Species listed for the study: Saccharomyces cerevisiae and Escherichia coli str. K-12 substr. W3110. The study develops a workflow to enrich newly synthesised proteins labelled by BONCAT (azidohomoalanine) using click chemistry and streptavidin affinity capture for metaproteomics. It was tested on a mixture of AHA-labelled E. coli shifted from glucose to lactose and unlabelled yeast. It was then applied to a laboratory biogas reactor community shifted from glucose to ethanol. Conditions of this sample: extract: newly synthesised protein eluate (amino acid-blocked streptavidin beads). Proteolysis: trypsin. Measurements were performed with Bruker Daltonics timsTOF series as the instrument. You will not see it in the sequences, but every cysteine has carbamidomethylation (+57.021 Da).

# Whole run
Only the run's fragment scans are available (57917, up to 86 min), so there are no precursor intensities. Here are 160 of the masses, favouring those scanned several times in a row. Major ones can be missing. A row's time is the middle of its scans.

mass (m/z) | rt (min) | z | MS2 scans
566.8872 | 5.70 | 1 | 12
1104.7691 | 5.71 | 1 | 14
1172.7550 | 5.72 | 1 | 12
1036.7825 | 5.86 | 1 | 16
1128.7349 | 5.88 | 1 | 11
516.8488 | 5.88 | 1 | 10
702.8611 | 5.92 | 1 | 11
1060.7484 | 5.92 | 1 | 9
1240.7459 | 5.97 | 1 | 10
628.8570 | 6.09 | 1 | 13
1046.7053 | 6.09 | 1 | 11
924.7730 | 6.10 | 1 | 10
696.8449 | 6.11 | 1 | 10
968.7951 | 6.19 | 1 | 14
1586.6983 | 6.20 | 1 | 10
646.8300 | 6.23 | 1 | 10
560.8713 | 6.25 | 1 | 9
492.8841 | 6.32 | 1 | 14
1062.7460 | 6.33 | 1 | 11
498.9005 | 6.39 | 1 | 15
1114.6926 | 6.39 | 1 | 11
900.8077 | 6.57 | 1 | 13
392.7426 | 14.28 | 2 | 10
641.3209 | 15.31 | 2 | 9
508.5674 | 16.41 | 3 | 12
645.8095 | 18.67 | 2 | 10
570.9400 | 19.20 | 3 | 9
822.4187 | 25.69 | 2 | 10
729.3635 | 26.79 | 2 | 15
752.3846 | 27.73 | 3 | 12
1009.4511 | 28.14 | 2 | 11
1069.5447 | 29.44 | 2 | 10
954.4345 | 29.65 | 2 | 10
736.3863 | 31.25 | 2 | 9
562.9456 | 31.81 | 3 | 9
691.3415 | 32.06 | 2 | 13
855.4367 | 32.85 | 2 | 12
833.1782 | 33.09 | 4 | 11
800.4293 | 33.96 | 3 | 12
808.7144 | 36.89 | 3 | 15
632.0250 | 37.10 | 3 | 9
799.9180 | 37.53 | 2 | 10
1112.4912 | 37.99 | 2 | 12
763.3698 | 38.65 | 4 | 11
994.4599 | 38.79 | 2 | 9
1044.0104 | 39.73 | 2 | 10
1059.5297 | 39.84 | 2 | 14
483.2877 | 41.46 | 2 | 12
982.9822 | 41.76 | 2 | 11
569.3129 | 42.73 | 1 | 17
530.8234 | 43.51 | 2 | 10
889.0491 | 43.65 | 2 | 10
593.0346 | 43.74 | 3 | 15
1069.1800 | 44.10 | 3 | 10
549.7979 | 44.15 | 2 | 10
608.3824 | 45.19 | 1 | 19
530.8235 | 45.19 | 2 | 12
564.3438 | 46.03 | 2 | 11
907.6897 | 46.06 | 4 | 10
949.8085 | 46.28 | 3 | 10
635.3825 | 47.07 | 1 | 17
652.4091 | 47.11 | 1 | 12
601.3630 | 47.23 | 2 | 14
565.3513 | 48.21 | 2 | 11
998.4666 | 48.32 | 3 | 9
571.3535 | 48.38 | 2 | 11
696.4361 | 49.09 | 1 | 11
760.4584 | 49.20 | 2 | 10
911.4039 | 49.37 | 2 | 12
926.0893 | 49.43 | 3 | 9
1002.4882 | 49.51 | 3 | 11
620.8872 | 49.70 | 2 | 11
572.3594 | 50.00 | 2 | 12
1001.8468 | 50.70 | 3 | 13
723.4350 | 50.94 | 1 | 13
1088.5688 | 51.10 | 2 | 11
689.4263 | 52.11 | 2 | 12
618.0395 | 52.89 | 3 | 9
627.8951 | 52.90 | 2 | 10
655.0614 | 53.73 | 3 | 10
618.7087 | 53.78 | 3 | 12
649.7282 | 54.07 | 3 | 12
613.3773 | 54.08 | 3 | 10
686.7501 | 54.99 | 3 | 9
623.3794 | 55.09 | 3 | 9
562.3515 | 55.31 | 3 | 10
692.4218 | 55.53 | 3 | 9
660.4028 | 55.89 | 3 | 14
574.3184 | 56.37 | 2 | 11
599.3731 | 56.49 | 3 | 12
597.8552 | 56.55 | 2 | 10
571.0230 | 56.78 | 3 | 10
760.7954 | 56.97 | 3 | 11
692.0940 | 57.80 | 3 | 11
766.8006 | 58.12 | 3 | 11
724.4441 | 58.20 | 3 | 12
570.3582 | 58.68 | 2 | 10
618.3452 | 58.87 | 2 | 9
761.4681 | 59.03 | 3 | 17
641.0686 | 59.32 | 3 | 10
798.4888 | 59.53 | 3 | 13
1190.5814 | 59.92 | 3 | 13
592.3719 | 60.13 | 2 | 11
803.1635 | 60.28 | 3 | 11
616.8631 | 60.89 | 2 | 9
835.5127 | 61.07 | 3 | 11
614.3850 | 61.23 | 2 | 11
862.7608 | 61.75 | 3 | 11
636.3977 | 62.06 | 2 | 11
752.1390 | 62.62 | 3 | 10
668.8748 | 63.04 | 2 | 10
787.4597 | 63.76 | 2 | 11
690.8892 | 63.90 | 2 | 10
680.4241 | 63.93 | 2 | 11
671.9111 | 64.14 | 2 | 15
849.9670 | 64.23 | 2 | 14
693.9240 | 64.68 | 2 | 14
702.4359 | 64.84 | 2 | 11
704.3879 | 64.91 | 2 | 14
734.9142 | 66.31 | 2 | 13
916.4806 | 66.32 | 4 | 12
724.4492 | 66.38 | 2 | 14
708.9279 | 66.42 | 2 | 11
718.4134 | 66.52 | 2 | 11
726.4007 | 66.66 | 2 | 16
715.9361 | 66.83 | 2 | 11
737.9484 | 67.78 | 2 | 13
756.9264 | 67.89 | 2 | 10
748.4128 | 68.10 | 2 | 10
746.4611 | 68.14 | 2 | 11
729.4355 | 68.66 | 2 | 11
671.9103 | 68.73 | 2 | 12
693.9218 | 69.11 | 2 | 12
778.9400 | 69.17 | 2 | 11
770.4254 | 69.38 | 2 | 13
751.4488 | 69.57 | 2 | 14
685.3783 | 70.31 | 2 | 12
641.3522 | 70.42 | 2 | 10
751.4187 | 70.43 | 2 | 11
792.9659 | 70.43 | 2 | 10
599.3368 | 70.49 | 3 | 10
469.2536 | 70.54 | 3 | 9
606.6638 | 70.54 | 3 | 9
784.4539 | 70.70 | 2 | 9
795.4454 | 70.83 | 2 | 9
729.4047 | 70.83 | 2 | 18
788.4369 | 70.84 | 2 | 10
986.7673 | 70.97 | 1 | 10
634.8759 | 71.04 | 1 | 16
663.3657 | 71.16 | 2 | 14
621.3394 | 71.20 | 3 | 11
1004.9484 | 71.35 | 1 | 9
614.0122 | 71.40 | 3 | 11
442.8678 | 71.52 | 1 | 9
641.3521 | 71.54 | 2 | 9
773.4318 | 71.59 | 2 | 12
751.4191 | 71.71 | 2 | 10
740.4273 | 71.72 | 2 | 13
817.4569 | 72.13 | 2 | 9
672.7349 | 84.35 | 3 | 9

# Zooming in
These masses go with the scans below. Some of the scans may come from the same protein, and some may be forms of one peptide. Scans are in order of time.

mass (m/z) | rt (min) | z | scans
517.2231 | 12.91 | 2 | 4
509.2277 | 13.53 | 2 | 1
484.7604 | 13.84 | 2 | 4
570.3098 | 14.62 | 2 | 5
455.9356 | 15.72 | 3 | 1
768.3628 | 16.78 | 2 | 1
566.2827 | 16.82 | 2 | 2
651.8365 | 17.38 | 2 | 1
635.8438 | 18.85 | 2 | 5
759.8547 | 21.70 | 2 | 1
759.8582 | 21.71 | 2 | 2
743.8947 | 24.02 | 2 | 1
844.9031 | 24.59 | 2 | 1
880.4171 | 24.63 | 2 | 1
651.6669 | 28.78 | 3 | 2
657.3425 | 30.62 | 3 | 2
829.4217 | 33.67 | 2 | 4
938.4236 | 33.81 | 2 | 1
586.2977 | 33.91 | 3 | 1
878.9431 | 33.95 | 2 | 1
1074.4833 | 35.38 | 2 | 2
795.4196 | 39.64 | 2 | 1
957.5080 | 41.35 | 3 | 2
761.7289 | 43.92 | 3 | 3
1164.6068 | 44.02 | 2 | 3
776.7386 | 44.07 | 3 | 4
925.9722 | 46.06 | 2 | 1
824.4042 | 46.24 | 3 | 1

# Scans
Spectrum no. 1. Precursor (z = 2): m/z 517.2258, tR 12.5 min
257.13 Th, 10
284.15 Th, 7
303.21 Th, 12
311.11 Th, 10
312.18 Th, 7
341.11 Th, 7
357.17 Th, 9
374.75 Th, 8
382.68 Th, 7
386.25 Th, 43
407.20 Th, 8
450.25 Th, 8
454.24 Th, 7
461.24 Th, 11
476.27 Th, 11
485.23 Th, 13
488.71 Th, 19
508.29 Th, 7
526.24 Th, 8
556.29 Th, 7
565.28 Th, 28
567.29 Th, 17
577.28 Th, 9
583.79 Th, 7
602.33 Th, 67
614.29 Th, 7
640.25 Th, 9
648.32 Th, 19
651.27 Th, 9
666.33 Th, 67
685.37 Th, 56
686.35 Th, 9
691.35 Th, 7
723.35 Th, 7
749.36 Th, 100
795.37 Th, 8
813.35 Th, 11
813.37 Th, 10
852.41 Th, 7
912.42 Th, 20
Peak identities:
303.21 y2 +KR
450.25 y3 +M(ox)
565.28 y4 +D
666.33 y5 +T
813.35 y6 +M(ox)
488.71 y7^2 +Y
386.25 y3-64
602.33 y5-64
648.32 y5-18
749.36 y6-64
912.42 y7-64
485.23 precursor-64^2
Ranked matches:
1. GYM(ox)TDM(ox)KR, 0.99
Source protein: Ketol-acid reductoisomerase (NADP(+)) (ilvC, P05793)

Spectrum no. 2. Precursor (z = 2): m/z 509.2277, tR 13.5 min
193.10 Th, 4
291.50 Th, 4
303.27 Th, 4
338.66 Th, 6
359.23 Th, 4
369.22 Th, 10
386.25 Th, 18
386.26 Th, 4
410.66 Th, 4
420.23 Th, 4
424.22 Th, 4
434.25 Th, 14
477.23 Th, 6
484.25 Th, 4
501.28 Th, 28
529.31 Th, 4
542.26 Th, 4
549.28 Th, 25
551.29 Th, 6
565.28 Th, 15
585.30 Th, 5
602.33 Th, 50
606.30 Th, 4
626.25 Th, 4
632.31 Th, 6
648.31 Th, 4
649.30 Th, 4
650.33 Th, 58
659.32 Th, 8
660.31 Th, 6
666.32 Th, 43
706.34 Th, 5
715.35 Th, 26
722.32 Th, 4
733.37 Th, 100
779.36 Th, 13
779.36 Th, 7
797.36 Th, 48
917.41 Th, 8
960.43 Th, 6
Against scan 1, the neutral mass is about 16.00 Da lighter. Moved by the same mass: that scan's y3 to 434.25, y4 to 549.28, y5 to 650.33, y6 to 797.36.
Peak identities:
434.25 y3 +MKR
549.28 y4 +D
650.33 y5 +T
797.36 y6 +M(ox)
960.43 y7 +Y
632.31 y5-18
733.37 y6-64
779.36 y6-18
193.10 a2
477.23 precursor-64^2
Ranked matches:
1. GYM(ox)TDMKR, 0.80
2. GYMTDM(ox)KR, 0.20
Source protein: Ketol-acid reductoisomerase (NADP(+)) (ilvC, P05793)

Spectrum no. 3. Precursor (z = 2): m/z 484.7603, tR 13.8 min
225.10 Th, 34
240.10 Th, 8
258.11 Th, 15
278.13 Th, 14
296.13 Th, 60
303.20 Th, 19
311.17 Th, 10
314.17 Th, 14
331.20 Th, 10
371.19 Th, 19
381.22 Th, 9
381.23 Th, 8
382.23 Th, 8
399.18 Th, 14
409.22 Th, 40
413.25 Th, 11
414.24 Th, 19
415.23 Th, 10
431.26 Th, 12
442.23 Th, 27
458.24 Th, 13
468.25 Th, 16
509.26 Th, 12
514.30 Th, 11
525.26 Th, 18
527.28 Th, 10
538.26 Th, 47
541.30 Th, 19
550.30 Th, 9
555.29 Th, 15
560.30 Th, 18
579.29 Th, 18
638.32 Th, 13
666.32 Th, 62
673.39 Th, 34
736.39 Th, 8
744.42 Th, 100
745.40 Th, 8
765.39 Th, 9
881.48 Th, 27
Peak identities:
303.20 y3 +VGK
431.26 y4 +Q
560.30 y5 +E
673.39 y6 +I
744.42 y7 +A
881.48 y8 +H
225.10 b2 +SH
296.13 b3 +A
409.22 b4 +I
538.26 b5 +E
666.32 b6 +Q
765.39 b7 +V
413.25 y4-18
414.24 y4-17
278.13 b3-18
638.32 a6
371.19 internal IEQ
442.23 internal AIEQ
Ranked matches:
1. SHAIEQVGK, 0.99
Source protein: Ketol-acid reductoisomerase (NADP(+)) (ilvC, P05793)

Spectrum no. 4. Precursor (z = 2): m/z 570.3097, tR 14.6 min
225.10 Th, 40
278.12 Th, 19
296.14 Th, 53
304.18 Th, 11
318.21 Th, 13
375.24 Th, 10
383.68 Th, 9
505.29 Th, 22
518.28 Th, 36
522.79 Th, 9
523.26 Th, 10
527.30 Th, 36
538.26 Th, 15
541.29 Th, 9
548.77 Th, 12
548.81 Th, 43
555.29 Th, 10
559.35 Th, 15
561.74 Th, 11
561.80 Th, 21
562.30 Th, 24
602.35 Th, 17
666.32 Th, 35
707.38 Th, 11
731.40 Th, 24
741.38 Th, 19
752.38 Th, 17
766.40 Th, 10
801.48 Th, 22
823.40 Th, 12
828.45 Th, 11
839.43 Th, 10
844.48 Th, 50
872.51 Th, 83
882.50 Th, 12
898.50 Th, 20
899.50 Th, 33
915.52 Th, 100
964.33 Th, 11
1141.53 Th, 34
Compared with scan 3, this peptide measures about 171.10 Da heavier. Recurring here: that scan's b2, b3, b5 and b6. Shifted by that mass: that scan's y4 to 602.35 (y5 here), y5 to 731.40 (y6 here), y6 to 844.48 (y7 here), y7 to 915.52 (y8 here).
Peak identities:
318.21 y2 +K(carb)K
375.24 y3 +G
602.35 y5 +QV
731.40 y6 +E
844.48 y7 +I
915.52 y8 +A
225.10 b2 +SH
296.14 b3 +A
538.26 b5 +IE
666.32 b6 +Q
898.50 y8-17
518.28 y9-17^2
278.12 b3-18
561.80 precursor-17^2
562.30 precursor-17^2 M+1
Ranked matches:
1. SHAIEQVGK(carb)K, 0.80
2. SHAIEQVGKK(carb), 0.10
Source protein: Ketol-acid reductoisomerase (NADP(+)) (ilvC, P05793)

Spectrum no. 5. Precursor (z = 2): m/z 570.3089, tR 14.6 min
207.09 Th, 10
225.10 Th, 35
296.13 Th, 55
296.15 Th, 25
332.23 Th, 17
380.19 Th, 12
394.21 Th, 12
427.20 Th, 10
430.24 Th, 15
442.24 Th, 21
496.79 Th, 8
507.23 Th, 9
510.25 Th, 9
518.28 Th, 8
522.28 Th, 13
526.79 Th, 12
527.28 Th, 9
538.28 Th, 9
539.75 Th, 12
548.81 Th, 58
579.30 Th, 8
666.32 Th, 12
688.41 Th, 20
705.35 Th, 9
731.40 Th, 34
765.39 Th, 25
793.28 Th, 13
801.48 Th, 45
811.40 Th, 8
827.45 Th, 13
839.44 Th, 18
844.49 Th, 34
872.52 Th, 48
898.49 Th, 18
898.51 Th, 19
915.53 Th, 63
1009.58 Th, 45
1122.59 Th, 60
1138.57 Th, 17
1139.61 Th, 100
Relative to scan 3, this peptide measures about 171.10 Da heavier. Shared peaks include scan 3's b2, b3, b6 and b7. Moved by the same mass: scan 3's y5 to 731.40 (y6 here), y6 to 844.49 (y7 here), y7 to 915.53 (y8 here).
Peak identities:
731.40 y6
844.49 y7 +I
915.53 y8 +A
526.79 y9^2 +H
225.10 b2 +SH
296.13 b3 +A
666.32 b6 +IEQ
765.39 b7 +V
827.45 y7-17
898.51 y8-17
518.28 y9-17^2
207.09 b2-18
1139.61 precursor
Ranked matches:
1. SHAIEQVGK(carb)K, 0.75
2. SHAIEQVGKK(carb), 0.15
Source protein: Ketol-acid reductoisomerase (NADP(+)) (ilvC, P05793)

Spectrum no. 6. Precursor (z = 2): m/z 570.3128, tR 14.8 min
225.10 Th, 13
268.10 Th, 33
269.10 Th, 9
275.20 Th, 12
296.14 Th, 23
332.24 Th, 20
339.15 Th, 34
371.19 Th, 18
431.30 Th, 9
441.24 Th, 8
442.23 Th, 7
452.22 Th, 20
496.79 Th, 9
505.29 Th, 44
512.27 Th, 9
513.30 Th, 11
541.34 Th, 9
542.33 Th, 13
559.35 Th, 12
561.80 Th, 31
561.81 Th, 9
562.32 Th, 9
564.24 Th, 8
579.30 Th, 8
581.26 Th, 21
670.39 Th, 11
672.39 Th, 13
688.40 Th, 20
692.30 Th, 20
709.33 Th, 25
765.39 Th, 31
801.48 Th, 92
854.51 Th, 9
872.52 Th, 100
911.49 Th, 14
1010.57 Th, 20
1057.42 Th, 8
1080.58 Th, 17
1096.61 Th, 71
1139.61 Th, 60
Peak identities:
275.20 y2 +KK
431.30 y4 +VG
559.35 y5 +Q
688.40 y6 +E
801.48 y7 +I
872.52 y8 +A
505.29 y9^2 +H
268.10 b2 +(carb)-SH
339.15 b3 +A
452.22 b4 +I
581.26 b5 +E
709.33 b6 +Q
542.33 y5-17
670.39 y6-18
854.51 y8-18
692.30 b6-17
561.80 precursor-17^2
1139.61 precursor
371.19 internal IEQ
442.23 internal AIEQ
Ranked matches:
1. (carb)-SHAIEQVGKK, 0.90
Source protein: Ketol-acid reductoisomerase (NADP(+)) (ilvC, P05793)

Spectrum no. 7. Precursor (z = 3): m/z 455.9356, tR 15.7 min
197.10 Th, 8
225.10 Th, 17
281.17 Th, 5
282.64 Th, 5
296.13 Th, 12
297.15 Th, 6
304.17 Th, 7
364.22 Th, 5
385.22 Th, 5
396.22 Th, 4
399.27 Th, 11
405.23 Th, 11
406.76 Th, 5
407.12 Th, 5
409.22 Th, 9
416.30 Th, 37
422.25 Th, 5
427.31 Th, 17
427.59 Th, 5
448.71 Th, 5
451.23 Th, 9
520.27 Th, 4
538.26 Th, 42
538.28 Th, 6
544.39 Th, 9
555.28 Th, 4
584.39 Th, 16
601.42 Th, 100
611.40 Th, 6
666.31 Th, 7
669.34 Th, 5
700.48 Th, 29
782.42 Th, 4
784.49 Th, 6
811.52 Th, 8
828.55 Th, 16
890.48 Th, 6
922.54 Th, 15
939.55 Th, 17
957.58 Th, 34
Relative to scan 3, this peptide measures about 397.28 Da heavier. Recurring here: scan 3's b2, b3, b4, b5 and b6. Shifted by that mass: that scan's y3 to 700.48 (y6 here), y4 to 828.55 (y7 here), y5 to 957.58 (y8 here).
Peak identities:
416.30 y3 +KLR
544.39 y4 +K
601.42 y5 +G
700.48 y6 +V
828.55 y7 +Q
957.58 y8 +E
225.10 b2 +SH
296.13 b3 +A
409.22 b4 +I
538.26 b5 +E
666.31 b6 +Q
399.27 y3-17
584.39 y5-17
811.52 y7-17
197.10 a2
451.23 internal HAIE
Ranked matches:
1. SHAIEQVGKKLR, 0.99
Source protein: Ketol-acid reductoisomerase (NADP(+)) (ilvC, P05793)

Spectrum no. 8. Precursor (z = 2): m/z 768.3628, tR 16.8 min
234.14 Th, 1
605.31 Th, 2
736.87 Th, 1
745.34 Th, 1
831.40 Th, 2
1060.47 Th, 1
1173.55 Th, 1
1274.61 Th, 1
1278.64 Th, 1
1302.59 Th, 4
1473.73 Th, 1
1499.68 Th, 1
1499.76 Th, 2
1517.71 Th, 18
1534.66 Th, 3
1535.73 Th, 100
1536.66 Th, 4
Peak identities:
234.14 y2 +SK
605.31 y5 +EIE
831.40 y7 +PE
1278.64 y10 +QYR
1060.47 b8
1173.55 b9 +I
1302.59 b10 +E
1535.73 precursor
Ranked matches:
1. QEQYRPEEIESK, 0.90
Source protein: Leucine--tRNA ligase (leuS, P07813)

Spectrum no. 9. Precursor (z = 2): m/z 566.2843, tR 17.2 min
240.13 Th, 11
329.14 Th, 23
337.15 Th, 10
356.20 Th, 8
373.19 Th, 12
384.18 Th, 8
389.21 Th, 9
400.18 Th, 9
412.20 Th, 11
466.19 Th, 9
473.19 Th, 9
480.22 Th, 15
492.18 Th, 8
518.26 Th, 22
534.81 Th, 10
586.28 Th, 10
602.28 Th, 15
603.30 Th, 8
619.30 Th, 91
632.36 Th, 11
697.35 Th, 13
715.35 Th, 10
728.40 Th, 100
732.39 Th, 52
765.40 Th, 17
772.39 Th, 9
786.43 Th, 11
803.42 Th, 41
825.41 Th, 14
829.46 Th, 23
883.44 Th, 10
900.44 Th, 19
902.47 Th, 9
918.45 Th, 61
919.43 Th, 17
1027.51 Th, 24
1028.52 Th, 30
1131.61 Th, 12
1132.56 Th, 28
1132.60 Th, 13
Peak identities:
389.21 y3 +NQK
518.26 y4 +E
619.30 y5 +T
732.39 y6 +L
803.42 y7 +A
918.45 y8 +D
329.14 b3 +NVD
400.18 b4 +A
602.28 y5-17
715.35 y6-17
900.44 y8-18
Ranked matches:
1. NVDALTENQK, 0.99
Source protein: Leucine--tRNA ligase (leuS, P07813)

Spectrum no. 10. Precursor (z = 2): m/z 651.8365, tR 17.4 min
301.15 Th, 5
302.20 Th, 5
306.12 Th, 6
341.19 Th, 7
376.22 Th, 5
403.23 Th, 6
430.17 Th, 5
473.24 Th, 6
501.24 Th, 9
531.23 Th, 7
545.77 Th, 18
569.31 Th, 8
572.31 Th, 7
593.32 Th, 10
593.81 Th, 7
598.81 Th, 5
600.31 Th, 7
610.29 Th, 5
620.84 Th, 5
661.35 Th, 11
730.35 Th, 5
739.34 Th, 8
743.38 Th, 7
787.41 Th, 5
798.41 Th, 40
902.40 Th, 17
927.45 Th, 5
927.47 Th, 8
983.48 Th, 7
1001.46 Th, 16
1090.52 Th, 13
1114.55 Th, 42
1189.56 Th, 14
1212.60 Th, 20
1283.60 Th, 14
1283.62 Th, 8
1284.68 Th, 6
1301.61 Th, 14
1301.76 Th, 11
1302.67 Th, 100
Peak identities:
661.35 y7
798.41 y8 +H
927.45 y9 +E
1090.52 y10 +Y
545.77 y10^2
1189.56 y11 +V
376.22 b3 +LVY
743.38 b6 +EHT
1114.55 b10
598.81 b11-17^2
1302.67 precursor
301.15 internal KGD
430.17 internal YEH
Ranked matches:
1. LVYEHTAKGDVA, 0.99
Source protein: Leucine--tRNA ligase (leuS, P07813)

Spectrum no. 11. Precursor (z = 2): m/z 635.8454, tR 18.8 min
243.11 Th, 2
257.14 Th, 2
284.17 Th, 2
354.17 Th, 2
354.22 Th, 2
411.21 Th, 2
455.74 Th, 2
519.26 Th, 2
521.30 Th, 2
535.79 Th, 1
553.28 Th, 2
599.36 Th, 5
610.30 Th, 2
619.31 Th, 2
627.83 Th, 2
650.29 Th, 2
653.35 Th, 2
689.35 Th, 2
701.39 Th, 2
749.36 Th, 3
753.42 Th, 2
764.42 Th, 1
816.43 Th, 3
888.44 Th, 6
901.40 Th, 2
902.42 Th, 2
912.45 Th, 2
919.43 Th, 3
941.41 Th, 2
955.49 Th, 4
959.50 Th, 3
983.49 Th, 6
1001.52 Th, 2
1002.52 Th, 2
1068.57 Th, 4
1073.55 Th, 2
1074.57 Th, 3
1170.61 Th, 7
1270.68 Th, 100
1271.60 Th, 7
Peak identities:
701.39 y6
816.43 y7 +D
912.45 b8
983.49 b9 +A
955.49 y8-17
1068.57 y9-17
553.28 b5-17
1270.68 precursor
Ranked matches:
1. GQLRDVNEAIR, 0.90
Source protein: Ketol-acid reductoisomerase (NADP(+)) (ilvC, P05793)

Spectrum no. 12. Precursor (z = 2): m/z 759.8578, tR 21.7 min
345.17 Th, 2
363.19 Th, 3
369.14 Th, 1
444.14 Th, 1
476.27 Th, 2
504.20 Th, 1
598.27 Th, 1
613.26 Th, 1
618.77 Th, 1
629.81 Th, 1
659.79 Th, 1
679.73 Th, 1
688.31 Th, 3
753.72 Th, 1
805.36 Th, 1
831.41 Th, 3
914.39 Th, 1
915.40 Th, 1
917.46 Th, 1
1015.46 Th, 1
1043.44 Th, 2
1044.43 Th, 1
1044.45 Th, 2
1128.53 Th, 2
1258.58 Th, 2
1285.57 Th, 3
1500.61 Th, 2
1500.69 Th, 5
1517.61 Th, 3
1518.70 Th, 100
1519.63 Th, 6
Relative to scan 8, the neutral mass is about 17.01 Da lighter. Shared peaks include scan 8's y7. Moved by the same mass: that scan's b8 to 1043.44, b10 to 1285.57.
Peak identities:
363.19 y3 +ESK
476.27 y4 +I
831.41 y7 +PEE
369.14 b3 +(pyro)-QEQ
688.31 b5 +YR
914.39 b7 +PE
1043.44 b8 +E
1285.57 b10 +IE
345.17 y3-18
1518.70 precursor
915.40 b7 M+1
1044.45 b8 M+1
Ranked matches:
1. (pyro)-QEQYRPEEIESK, 0.90
Source protein: Leucine--tRNA ligase (leuS, P07813)

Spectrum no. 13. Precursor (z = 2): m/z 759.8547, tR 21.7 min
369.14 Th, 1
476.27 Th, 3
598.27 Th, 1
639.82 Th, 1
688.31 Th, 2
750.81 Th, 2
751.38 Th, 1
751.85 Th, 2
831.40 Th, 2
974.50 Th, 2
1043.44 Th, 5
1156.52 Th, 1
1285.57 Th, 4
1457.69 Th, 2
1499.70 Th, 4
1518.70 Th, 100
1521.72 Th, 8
Same precursor as scan 12 and at about the same time. The peaks in common include scan 12's b3, b5, b8, b10, y4 and y7.
Peak identities:
476.27 y4
831.40 y7 +PEE
639.82 y10^2 +QYR
369.14 b3 +(pyro)-QEQ
688.31 b5 +YR
1043.44 b8 +PEE
1156.52 b9 +I
1285.57 b10 +E
1518.70 precursor
Ranked matches:
1. (pyro)-QEQYRPEEIESK, 0.90
Source protein: Leucine--tRNA ligase (leuS, P07813)

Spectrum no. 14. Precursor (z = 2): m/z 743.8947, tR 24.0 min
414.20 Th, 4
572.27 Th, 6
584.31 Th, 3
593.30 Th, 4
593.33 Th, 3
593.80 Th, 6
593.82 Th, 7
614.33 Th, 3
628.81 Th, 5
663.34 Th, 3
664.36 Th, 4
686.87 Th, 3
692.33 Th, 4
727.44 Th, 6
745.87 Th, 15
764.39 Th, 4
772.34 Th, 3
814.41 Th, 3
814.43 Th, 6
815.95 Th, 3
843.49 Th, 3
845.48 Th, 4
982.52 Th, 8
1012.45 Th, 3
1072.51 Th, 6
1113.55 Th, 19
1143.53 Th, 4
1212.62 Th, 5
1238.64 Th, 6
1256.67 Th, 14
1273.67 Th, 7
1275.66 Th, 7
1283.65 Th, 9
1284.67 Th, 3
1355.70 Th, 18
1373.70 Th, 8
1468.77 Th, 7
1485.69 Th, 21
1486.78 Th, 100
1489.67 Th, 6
Relative to scan 10, the neutral mass is about 184.12 Da heavier. Moved by the same mass: scan 10's y7 to 845.48 (y9 here), y8 to 982.52 (y10 here), y11 to 1373.70 (y13 here).
Peak identities:
845.48 y9
982.52 y10 +H
1373.70 y13 +VYE
814.41 b7
1284.67 b12
1355.70 b13 +A
628.81 y12-18^2
1256.67 a12
1486.78 precursor
Ranked matches:
1. LVYEHTAKGDVAAL, 0.75
Source protein: Leucine--tRNA ligase (leuS, P07813), if the peptide is right

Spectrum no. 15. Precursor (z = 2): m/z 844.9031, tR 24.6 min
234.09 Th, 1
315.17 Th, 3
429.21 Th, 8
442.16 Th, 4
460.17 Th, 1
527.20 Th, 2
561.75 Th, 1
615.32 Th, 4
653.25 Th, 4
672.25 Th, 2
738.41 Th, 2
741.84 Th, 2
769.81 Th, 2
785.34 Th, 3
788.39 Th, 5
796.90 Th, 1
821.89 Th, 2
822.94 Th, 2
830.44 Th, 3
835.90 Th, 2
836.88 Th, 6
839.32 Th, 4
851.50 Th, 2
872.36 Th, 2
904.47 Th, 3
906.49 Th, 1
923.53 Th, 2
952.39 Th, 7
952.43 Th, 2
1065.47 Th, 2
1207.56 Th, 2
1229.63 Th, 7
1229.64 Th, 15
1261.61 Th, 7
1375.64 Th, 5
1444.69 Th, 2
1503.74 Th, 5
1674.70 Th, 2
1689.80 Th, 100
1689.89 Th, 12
Peak identities:
904.47 y8
1229.64 y11 +PDL
615.32 y11^2
460.17 b5
672.25 b7 +PD
785.34 b8 +L
872.36 b9 +S
442.16 b5-18
835.90 precursor-18^2
Ranked matches:
1. ADGSEPDLSQQALTEK, 0.75
Source protein: Leucine--tRNA ligase (leuS, P07813), if the peptide is right

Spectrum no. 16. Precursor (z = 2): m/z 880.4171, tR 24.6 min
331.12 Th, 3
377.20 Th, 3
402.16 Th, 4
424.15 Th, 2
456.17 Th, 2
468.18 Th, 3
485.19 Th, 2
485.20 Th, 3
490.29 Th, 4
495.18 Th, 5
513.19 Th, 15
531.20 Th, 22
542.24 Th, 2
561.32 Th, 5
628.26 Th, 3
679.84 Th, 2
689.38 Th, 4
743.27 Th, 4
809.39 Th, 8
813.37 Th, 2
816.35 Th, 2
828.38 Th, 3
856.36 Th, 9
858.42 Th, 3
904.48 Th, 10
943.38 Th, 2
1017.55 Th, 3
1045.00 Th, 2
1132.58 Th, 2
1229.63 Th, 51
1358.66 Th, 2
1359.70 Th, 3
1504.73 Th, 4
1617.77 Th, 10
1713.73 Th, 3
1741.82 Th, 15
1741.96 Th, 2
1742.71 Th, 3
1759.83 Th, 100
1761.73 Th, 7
Peak identities:
377.20 y3 +TEK
490.29 y4 +L
561.32 y5 +A
689.38 y6 +Q
904.48 y8 +SQ
1017.55 y9 +L
1132.58 y10 +D
1229.63 y11 +P
1358.66 y12 +E
679.84 y12^2
1617.77 y15 +DGS
809.39 y15^2
402.16 b5
531.20 b6 +E
628.26 b7 +P
743.27 b8 +D
856.36 b9 +L
943.38 b10 +S
513.19 b6-18
1759.83 precursor
331.12 internal ADGS
Ranked matches:
1. AADGSEPDLSQQALTEK, 0.99
Source protein: Leucine--tRNA ligase (leuS, P07813)

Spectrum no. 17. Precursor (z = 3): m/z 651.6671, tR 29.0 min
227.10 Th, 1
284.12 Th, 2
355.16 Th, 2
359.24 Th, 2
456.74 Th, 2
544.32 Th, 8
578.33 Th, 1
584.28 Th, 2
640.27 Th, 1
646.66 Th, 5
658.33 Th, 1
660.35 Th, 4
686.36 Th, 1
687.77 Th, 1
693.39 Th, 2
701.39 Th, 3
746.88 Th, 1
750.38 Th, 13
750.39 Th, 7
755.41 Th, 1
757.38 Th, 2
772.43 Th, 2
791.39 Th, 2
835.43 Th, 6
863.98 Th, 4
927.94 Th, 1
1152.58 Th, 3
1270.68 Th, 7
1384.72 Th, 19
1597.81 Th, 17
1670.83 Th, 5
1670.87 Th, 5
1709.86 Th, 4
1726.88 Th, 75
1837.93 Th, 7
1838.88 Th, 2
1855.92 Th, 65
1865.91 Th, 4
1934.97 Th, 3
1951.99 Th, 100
Peak identities:
359.24 y3 +AIR
701.39 y6 +VNE
1270.68 y11
1384.72 y12 +N
750.38 y13^2 +D
835.43 y15^2 +AV
1726.88 y16 +G
1855.92 y17 +E
227.10 b2 +PE
284.12 b3 +G
355.16 b4 +A
791.39 y14-17^2
1709.86 y16-17
1838.88 y17-17
Ranked matches:
1. PEGAVDNGQLRDVNEAIR, 0.99
Source protein: Ketol-acid reductoisomerase (NADP(+)) (ilvC, P05793)

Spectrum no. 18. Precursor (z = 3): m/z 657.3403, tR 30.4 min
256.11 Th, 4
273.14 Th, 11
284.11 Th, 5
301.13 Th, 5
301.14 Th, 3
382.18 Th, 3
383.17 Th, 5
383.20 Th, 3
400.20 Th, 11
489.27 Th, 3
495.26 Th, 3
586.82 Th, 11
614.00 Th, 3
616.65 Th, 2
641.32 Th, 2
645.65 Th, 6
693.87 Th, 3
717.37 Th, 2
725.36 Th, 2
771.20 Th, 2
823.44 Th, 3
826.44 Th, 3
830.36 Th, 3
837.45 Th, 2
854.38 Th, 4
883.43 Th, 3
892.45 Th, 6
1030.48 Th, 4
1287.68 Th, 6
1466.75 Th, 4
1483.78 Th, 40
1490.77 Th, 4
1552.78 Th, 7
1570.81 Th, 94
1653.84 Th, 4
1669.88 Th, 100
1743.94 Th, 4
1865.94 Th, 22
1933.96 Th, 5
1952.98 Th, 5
Peak identities:
489.27 y4
586.82 y10^2
1287.68 y11 +D
693.87 y12^2 +V
1483.78 y13 +P
1570.81 y14 +S
1669.88 y15 +V
301.13 b2 +NW
400.20 b3 +V
1466.75 y13-17
1552.78 y14-18
826.44 y15-18^2
382.18 b3-18
383.17 b3-17
273.14 a2
Ranked matches:
1. NWVSPVDAIVERDEKGR, 0.90
Source protein: Leucine--tRNA ligase (leuS, P07813)

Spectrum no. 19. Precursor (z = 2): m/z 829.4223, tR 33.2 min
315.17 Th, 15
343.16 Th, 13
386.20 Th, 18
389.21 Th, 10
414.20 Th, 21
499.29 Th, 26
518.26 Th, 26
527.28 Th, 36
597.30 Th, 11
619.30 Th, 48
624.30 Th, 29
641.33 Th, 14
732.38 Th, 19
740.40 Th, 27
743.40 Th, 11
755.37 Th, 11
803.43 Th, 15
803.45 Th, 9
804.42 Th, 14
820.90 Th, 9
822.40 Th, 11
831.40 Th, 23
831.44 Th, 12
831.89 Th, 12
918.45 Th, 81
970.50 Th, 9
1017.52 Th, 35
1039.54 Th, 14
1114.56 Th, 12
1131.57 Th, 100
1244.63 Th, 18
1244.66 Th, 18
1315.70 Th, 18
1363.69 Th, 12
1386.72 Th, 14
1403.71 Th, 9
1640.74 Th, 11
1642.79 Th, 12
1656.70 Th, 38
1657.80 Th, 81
Compared with scan 9, the neutral mass is about 526.28 Da heavier. Shared peaks include scan 9's y3, y4, y5, y6, y7 and y8.
Peak identities:
389.21 y3 +NQK
518.26 y4 +E
619.30 y5 +T
732.38 y6 +L
803.43 y7 +A
918.45 y8 +D
1017.52 y9 +V
1131.57 y10 +N
1244.63 y11 +L
1315.70 y12 +A
1386.72 y13 +A
743.40 y14^2 +V
343.16 b4
414.20 b5 +A
527.28 b6 +L
641.33 b7 +N
740.40 b8 +V
1039.54 b11 +DAL
624.30 b7-17
315.17 a4
386.20 a5
499.29 a6
820.90 precursor-17^2
Ranked matches:
1. GDVAALNVDALTENQK, 0.99
Source protein: Leucine--tRNA ligase (leuS, P07813)

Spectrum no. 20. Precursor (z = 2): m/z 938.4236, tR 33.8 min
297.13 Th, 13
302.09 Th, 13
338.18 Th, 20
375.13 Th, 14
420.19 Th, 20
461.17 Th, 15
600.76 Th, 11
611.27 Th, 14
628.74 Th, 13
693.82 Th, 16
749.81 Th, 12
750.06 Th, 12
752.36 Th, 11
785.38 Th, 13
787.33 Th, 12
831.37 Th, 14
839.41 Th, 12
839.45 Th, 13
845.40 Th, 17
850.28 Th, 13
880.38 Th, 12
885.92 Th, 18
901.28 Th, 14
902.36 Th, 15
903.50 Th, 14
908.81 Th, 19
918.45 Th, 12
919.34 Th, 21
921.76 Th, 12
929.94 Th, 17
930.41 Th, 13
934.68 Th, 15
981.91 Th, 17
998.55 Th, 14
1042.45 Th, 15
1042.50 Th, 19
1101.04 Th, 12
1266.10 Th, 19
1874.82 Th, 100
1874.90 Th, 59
Peak identities:
420.19 y3 +LCQ
845.40 y15^2
375.13 b4
919.34 b9
785.38 b15^2
Ranked matches:
1. DAGMVNSDEPAKQLLCQ, 0.60
Source protein: Leucine--tRNA ligase (leuS, P07813), if the peptide is right

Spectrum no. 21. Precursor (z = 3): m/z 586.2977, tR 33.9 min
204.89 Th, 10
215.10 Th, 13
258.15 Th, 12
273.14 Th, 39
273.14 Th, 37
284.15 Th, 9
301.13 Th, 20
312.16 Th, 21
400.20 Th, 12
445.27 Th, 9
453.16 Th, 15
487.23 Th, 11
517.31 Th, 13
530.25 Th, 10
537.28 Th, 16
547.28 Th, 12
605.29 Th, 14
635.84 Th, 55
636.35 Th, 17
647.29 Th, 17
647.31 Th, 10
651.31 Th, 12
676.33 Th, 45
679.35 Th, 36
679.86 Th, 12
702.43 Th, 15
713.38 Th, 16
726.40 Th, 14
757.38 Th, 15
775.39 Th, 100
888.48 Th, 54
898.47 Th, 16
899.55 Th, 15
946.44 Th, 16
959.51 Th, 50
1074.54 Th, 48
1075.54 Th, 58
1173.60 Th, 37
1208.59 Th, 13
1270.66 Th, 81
Against scan 18, this peptide measures about 213.13 Da lighter. Recurring here: scan 18's b2 and b3. Moved by the same mass: that scan's y11 to 1074.54 (y9 here), y13 to 1270.66 (y11 here).
Peak identities:
547.28 y4
676.33 y5 +E
775.39 y6 +V
888.48 y7 +I
959.51 y8 +A
1074.54 y9 +D
1173.60 y10 +V
1270.66 y11 +P
635.84 y11^2
679.35 y12^2 +S
301.13 b2 +NW
400.20 b3 +V
487.23 b4 +S
530.25 y4-17
757.38 y6-18
273.14 a2
312.16 internal PVD
1075.54 y9 M+1
Ranked matches:
1. NWVSPVDAIVERDEK, 0.99
Source protein: Leucine--tRNA ligase (leuS, P07813)

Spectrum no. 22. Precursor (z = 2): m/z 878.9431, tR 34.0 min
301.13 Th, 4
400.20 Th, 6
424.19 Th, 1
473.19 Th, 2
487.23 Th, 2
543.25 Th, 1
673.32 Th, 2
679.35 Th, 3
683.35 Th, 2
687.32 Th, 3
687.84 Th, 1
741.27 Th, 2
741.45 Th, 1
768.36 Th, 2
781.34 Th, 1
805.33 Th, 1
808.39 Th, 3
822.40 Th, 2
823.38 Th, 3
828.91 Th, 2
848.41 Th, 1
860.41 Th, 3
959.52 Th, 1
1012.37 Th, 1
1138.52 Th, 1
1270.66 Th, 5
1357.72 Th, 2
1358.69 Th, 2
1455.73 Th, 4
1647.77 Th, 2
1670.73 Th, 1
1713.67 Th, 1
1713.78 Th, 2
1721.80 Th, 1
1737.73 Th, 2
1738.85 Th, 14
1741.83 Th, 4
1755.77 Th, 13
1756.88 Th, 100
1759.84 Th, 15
Same neutral mass as scan 21, at another charge and at about the same time. The peaks in common include that scan's b2, b3, b4, y8, y11 and y12^2.
Peak identities:
959.52 y8
1270.66 y11 +PVD
1357.72 y12 +S
679.35 y12^2
301.13 b2 +NW
400.20 b3 +V
487.23 b4 +S
683.35 b6 +PV
781.34 b7-17
Ranked matches:
1. NWVSPVDAIVERDEK, 0.90
Source protein: Leucine--tRNA ligase (leuS, P07813)

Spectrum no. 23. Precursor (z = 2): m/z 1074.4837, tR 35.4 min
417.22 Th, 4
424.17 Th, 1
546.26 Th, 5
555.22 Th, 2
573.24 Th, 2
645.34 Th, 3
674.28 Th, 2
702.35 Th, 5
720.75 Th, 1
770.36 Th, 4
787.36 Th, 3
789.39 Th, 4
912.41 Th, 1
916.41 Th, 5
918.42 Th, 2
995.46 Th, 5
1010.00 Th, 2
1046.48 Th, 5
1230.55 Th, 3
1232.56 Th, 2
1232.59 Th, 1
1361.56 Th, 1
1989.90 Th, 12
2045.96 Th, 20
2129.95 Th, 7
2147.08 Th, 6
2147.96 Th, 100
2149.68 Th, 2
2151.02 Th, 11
Peak identities:
417.22 y4
546.26 y5 +E
645.34 y6 +V
702.35 y7 +G
789.39 y8 +S
918.42 y9 +E
1046.48 y10 +Q
1232.56 y11 +W
1989.90 y18
995.46 y18^2
573.24 b6
674.28 b7 +T
787.36 b8 +L
916.41 b9 +E
1230.55 b11 +WQ
555.22 b6-18
2147.96 precursor
Ranked matches:
1. ASPADMTLEWQESGVEGANR, 0.99
Source protein: Leucine--tRNA ligase (leuS, P07813)

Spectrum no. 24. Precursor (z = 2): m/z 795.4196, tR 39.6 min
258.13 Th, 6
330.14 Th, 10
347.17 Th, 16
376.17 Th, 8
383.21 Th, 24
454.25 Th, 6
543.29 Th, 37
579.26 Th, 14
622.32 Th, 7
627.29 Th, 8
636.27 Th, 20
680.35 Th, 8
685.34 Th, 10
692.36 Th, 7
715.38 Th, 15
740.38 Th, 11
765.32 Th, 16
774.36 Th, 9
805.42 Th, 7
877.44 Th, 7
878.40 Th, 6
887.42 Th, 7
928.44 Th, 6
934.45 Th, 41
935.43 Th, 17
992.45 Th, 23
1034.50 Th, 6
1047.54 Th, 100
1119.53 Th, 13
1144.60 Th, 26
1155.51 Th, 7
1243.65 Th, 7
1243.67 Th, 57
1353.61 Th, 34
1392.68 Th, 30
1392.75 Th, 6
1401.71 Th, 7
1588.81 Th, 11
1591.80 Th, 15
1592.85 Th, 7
Peak identities:
347.17 y3 +WAA
543.29 y5 +PV
805.42 b8
934.45 b9 +E
1047.54 b10 +I
1144.60 b11 +P
1243.67 b12 +V
715.38 b13^2 +W
1401.71 y13-18
258.13 internal WA
454.25 internal PVWA
627.29 internal PLTGEE
Ranked matches:
1. AVHPLTGEEIPVWAA, 0.90
Source protein: Leucine--tRNA ligase (leuS, P07813)

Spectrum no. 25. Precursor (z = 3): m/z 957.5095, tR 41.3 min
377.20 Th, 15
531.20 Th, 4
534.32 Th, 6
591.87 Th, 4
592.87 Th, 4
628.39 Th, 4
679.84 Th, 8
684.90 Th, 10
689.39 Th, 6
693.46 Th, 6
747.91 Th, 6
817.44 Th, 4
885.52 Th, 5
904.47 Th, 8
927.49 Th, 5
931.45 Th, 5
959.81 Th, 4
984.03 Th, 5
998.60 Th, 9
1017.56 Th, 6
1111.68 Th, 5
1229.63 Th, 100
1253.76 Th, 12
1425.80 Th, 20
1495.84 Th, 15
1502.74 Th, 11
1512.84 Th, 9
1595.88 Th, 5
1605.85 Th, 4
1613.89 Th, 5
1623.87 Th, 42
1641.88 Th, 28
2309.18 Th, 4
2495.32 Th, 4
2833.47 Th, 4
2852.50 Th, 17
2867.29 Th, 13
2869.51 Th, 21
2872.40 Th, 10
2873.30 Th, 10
Against scan 16, the neutral mass is about 1110.69 Da heavier. Shared peaks include scan 16's y3, y8, y9, y11 and y12^2. Moved by the same mass: that scan's b5 to 1512.84 (b15 here), b6 to 1641.88 (b16 here).
Peak identities:
377.20 y3 +TEK
817.44 y7
904.47 y8 +S
1017.56 y9 +L
1229.63 y11 +PD
679.84 y12^2 +E
1502.74 y14 +GS
689.39 b6
885.52 b8 +PV
998.60 b9 +I
1111.68 b10 +L
591.87 b11^2 +A
1253.76 b12 +A
684.90 b13^2 +D
1425.80 b14 +G
1512.84 b15 +S
1641.88 b16 +E
927.49 b18^2 +PD
984.03 b19^2 +L
747.91 b15-18^2
1623.87 b16-18
1613.89 a16
Ranked matches:
1. YGLNIKPVILAADGSEPDLSQQALTEK, 0.99
Source protein: Leucine--tRNA ligase (leuS, P07813)

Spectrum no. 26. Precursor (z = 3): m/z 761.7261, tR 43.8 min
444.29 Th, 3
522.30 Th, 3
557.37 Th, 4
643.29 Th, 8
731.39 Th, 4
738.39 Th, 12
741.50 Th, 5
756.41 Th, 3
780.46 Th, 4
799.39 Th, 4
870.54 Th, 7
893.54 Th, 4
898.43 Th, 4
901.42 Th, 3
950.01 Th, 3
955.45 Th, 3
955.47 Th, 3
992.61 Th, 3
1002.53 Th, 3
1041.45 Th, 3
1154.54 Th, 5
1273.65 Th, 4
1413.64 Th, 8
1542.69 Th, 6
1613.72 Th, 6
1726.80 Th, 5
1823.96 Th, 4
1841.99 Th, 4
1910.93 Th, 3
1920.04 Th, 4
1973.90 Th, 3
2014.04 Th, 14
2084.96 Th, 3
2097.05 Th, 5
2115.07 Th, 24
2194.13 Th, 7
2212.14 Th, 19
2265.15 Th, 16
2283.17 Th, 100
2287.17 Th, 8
Peak identities:
444.29 y4
557.37 y5 +L
741.50 y7 +AL
870.54 y8 +E
1841.99 y16
950.01 y17^2 +G
2014.04 y18 +D
2115.07 y19 +T
2212.14 y20 +P
1041.45 b10
1154.54 b11 +L
643.29 b12^2 +M
1413.64 b13 +Q
1542.69 b14 +E
1613.72 b15 +A
1726.80 b16 +L
1910.93 b18 +LA
1823.96 y16-18
2097.05 y19-18
2194.13 y20-18
2283.17 precursor
Ranked matches:
1. APTDGEQDRALMQEALLAVVR, 0.99
Source protein: Leucine--tRNA ligase (leuS, P07813)

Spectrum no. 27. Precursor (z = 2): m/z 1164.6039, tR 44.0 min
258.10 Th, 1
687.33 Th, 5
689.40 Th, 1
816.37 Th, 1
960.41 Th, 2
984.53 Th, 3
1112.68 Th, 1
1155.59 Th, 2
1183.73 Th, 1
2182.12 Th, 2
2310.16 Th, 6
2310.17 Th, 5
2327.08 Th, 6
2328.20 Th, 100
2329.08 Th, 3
Peak identities:
687.33 y6
816.37 y7 +E
960.41 y9 +GS
689.40 b6
2182.12 b21
258.10 y2-17
1155.59 precursor-18^2
2328.20 precursor
Ranked matches:
1. YGLNIKPVILAADGSEPDLSQQ, 0.60
Source protein: Leucine--tRNA ligase (leuS, P07813), if the peptide is right

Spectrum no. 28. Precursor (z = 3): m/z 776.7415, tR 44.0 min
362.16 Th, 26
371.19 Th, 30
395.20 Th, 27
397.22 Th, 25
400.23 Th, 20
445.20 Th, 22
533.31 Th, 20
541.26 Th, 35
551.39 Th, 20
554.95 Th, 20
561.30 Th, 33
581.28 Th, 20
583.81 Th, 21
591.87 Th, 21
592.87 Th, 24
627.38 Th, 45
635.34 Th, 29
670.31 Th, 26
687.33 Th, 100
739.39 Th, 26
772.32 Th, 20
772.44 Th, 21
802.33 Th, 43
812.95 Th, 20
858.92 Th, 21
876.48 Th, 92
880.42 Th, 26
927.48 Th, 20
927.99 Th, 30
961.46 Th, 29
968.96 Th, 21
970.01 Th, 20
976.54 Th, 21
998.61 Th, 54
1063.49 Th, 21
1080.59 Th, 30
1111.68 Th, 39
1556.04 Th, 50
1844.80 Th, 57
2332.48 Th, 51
Against scan 25, the neutral mass is about 542.30 Da lighter. Recurring here: scan 25's b9, b10 and b18^2. Shifted by that mass: scan 25's y8 to 362.16 (y3 here), y11 to 687.33 (y6 here).
Peak identities:
362.16 y3 +SQQ
687.33 y6 +PDL
561.30 b5
998.61 b9
1111.68 b10 +L
627.38 b12^2 +AA
927.48 b18^2
670.31 y6-17
371.19 internal LAAD
541.26 internal PDLSQ
927.99 b18^2 M+1
Ranked matches:
1. YGLNIKPVILAADGSEPDLSQQ, 0.90
Source protein: Leucine--tRNA ligase (leuS, P07813)

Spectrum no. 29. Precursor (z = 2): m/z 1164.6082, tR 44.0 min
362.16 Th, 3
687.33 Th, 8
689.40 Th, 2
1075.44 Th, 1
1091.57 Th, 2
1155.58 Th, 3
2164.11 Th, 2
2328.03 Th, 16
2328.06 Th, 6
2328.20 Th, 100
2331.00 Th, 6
Relative to scan 25, the neutral mass is about 542.30 Da lighter. The peaks in common include that scan's b6. Moved by the same mass: that scan's y8 to 362.16 (y3 here), y11 to 687.33 (y6 here).
Peak identities:
362.16 y3 +SQQ
687.33 y6 +PDL
1075.44 y10
689.40 b6
1091.57 b21^2
2164.11 b21-18
2328.20 precursor
Ranked matches:
1. YGLNIKPVILAADGSEPDLSQQ, 0.60
Source protein: Leucine--tRNA ligase (leuS, P07813), if the peptide is right

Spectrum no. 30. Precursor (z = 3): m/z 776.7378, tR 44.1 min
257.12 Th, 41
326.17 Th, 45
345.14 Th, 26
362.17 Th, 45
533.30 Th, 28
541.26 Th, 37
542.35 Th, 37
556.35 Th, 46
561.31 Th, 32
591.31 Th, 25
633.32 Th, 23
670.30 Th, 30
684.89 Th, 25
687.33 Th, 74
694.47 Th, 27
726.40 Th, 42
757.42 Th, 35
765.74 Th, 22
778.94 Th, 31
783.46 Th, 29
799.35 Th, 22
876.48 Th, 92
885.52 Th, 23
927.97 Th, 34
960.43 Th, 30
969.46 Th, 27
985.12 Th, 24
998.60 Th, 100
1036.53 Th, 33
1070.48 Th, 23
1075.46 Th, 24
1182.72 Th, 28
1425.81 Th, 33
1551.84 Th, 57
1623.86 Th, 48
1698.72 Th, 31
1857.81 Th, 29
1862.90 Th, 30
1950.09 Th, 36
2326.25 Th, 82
The same precursor as scan 28 and at about the same time. Shared peaks include scan 28's b5, b9, y3 and y6.
Peak identities:
362.17 y3 +SQQ
687.33 y6 +PDL
960.43 y9 +GSE
1075.46 y10 +D
561.31 b5
885.52 b8 +KPV
998.60 b9 +I
556.35 b10^2 +L
1182.72 b11 +A
684.89 b13^2 +AD
1425.81 b14 +G
257.12 y2-18
345.14 y3-17
670.30 y6-17
799.35 y7-17
1623.86 b16-18
326.17 internal PDL
541.26 internal PDLSQ
Ranked matches:
1. YGLNIKPVILAADGSEPDLSQQ, 0.90
Source protein: Leucine--tRNA ligase (leuS, P07813)

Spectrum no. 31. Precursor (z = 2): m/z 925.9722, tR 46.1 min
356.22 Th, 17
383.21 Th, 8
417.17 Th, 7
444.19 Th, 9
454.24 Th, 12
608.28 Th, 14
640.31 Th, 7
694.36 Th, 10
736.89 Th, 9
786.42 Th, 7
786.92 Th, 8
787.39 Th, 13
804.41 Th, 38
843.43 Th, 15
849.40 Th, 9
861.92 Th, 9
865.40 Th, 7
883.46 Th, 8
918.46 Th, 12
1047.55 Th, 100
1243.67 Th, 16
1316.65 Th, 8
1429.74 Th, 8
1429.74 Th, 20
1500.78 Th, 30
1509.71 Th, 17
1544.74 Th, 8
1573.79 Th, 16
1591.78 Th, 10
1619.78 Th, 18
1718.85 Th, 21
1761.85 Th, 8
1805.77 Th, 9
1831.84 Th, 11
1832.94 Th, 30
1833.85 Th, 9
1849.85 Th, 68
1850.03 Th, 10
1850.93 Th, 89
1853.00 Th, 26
Relative to scan 24, the neutral mass is about 261.11 Da heavier. Recurring here: scan 24's b10 and b12. Shifted by that mass: that scan's y3 to 608.28 (y5 here), y5 to 804.41 (y7 here).
Peak identities:
608.28 y5
804.41 y7 +PV
1047.55 b10
1243.67 b12 +PV
1429.74 b13 +W
1500.78 b14 +A
786.42 b15^2 +A
843.43 b16^2 +N
787.39 y7-17
1850.93 precursor
383.21 internal PVW
454.24 internal PVWA
786.92 b15^2 M+1
Ranked matches:
1. AVHPLTGEEIPVWAANF, 0.90
Source protein: Leucine--tRNA ligase (leuS, P07813)

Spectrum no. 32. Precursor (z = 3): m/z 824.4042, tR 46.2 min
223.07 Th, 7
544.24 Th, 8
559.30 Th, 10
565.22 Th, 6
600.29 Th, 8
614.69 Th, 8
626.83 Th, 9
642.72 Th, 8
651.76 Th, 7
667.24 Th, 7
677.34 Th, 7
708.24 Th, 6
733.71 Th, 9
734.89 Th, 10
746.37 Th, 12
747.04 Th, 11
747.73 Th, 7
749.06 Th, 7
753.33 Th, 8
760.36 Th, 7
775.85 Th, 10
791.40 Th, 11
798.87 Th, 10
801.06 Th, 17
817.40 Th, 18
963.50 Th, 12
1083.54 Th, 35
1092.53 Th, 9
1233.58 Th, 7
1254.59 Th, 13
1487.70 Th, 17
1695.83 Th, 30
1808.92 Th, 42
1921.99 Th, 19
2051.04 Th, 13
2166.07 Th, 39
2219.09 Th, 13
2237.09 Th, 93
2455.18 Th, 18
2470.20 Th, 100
Peak identities:
559.30 y5
677.34 y11^2
791.40 y13^2 +DL
1695.83 y14 +N
1808.92 y15 +L
1921.99 y16 +L
2051.04 y17 +E
2166.07 y18 +D
1083.54 y18^2
2237.09 y19 +A
2219.09 y19-18
Ranked matches:
1. AYADELLNDLDKLDHWPDTVK, 0.99
Source protein: Leucine--tRNA ligase (leuS, P07813)

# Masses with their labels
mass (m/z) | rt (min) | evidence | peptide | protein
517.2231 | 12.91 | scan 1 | GYM(ox)TDM(ox)KR | ilvC
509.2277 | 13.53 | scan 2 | GYM(ox)TDMKR (site uncertain) | ilvC
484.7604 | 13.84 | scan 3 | SHAIEQVGK | ilvC
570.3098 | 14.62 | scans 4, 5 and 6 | (carb)-SHAIEQVGKK | ilvC
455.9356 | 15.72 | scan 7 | SHAIEQVGKKLR | ilvC
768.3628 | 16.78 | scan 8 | QEQYRPEEIESK | leuS
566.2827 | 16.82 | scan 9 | NVDALTENQK | leuS
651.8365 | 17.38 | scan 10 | LVYEHTAKGDVA | leuS
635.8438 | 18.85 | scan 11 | GQLRDVNEAIR | ilvC
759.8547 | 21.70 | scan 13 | (pyro)-QEQYRPEEIESK | leuS
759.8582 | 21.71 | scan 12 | (pyro)-QEQYRPEEIESK | leuS
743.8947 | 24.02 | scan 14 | LVYEHTAKGDVAAL (uncertain) | leuS, if the peptide is right
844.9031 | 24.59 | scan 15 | ADGSEPDLSQQALTEK (uncertain) | leuS, if the peptide is right
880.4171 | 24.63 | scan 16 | AADGSEPDLSQQALTEK | leuS
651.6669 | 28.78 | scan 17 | PEGAVDNGQLRDVNEAIR | ilvC
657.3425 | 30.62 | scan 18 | NWVSPVDAIVERDEKGR | leuS
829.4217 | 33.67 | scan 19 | GDVAALNVDALTENQK | leuS
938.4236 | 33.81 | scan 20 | DAGMVNSDEPAKQLLCQ (uncertain) | leuS, if the peptide is right
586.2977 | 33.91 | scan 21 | NWVSPVDAIVERDEK | leuS
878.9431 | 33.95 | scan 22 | NWVSPVDAIVERDEK | leuS
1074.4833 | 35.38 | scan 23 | ASPADMTLEWQESGVEGANR | leuS
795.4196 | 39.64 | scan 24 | AVHPLTGEEIPVWAA | leuS
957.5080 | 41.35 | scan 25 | YGLNIKPVILAADGSEPDLSQQALTEK | leuS
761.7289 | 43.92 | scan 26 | APTDGEQDRALMQEALLAVVR | leuS
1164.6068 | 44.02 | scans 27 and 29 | YGLNIKPVILAADGSEPDLSQQ (uncertain) | leuS, if the peptide is right
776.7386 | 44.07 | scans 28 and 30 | YGLNIKPVILAADGSEPDLSQQ | leuS
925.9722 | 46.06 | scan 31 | AVHPLTGEEIPVWAANF | leuS
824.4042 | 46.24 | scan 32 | AYADELLNDLDKLDHWPDTVK | leuS

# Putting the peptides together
- Scans 1, 2, 3, 4, 5, 6, 7, 11 and 17: 6 peptides of Ketol-acid reductoisomerase (NADP(+)) (ilvC, P05793). These scans cover residues 449-486 of its 491 residues.
- Scans 8, 9, 10, 12, 13, 16, 18, 19, 21, 22, 23, 24, 25, 26, 28, 30, 31 and 32: 14 peptides of Leucine--tRNA ligase (leuS, P07813). These scans cover residues 2-13, 197-217, 309-325, 352-378, 584-600, 649-668, 676-699 and 739-759 of its 860 residues. Scans 14, 15, 20, 27 and 29 may belong here too.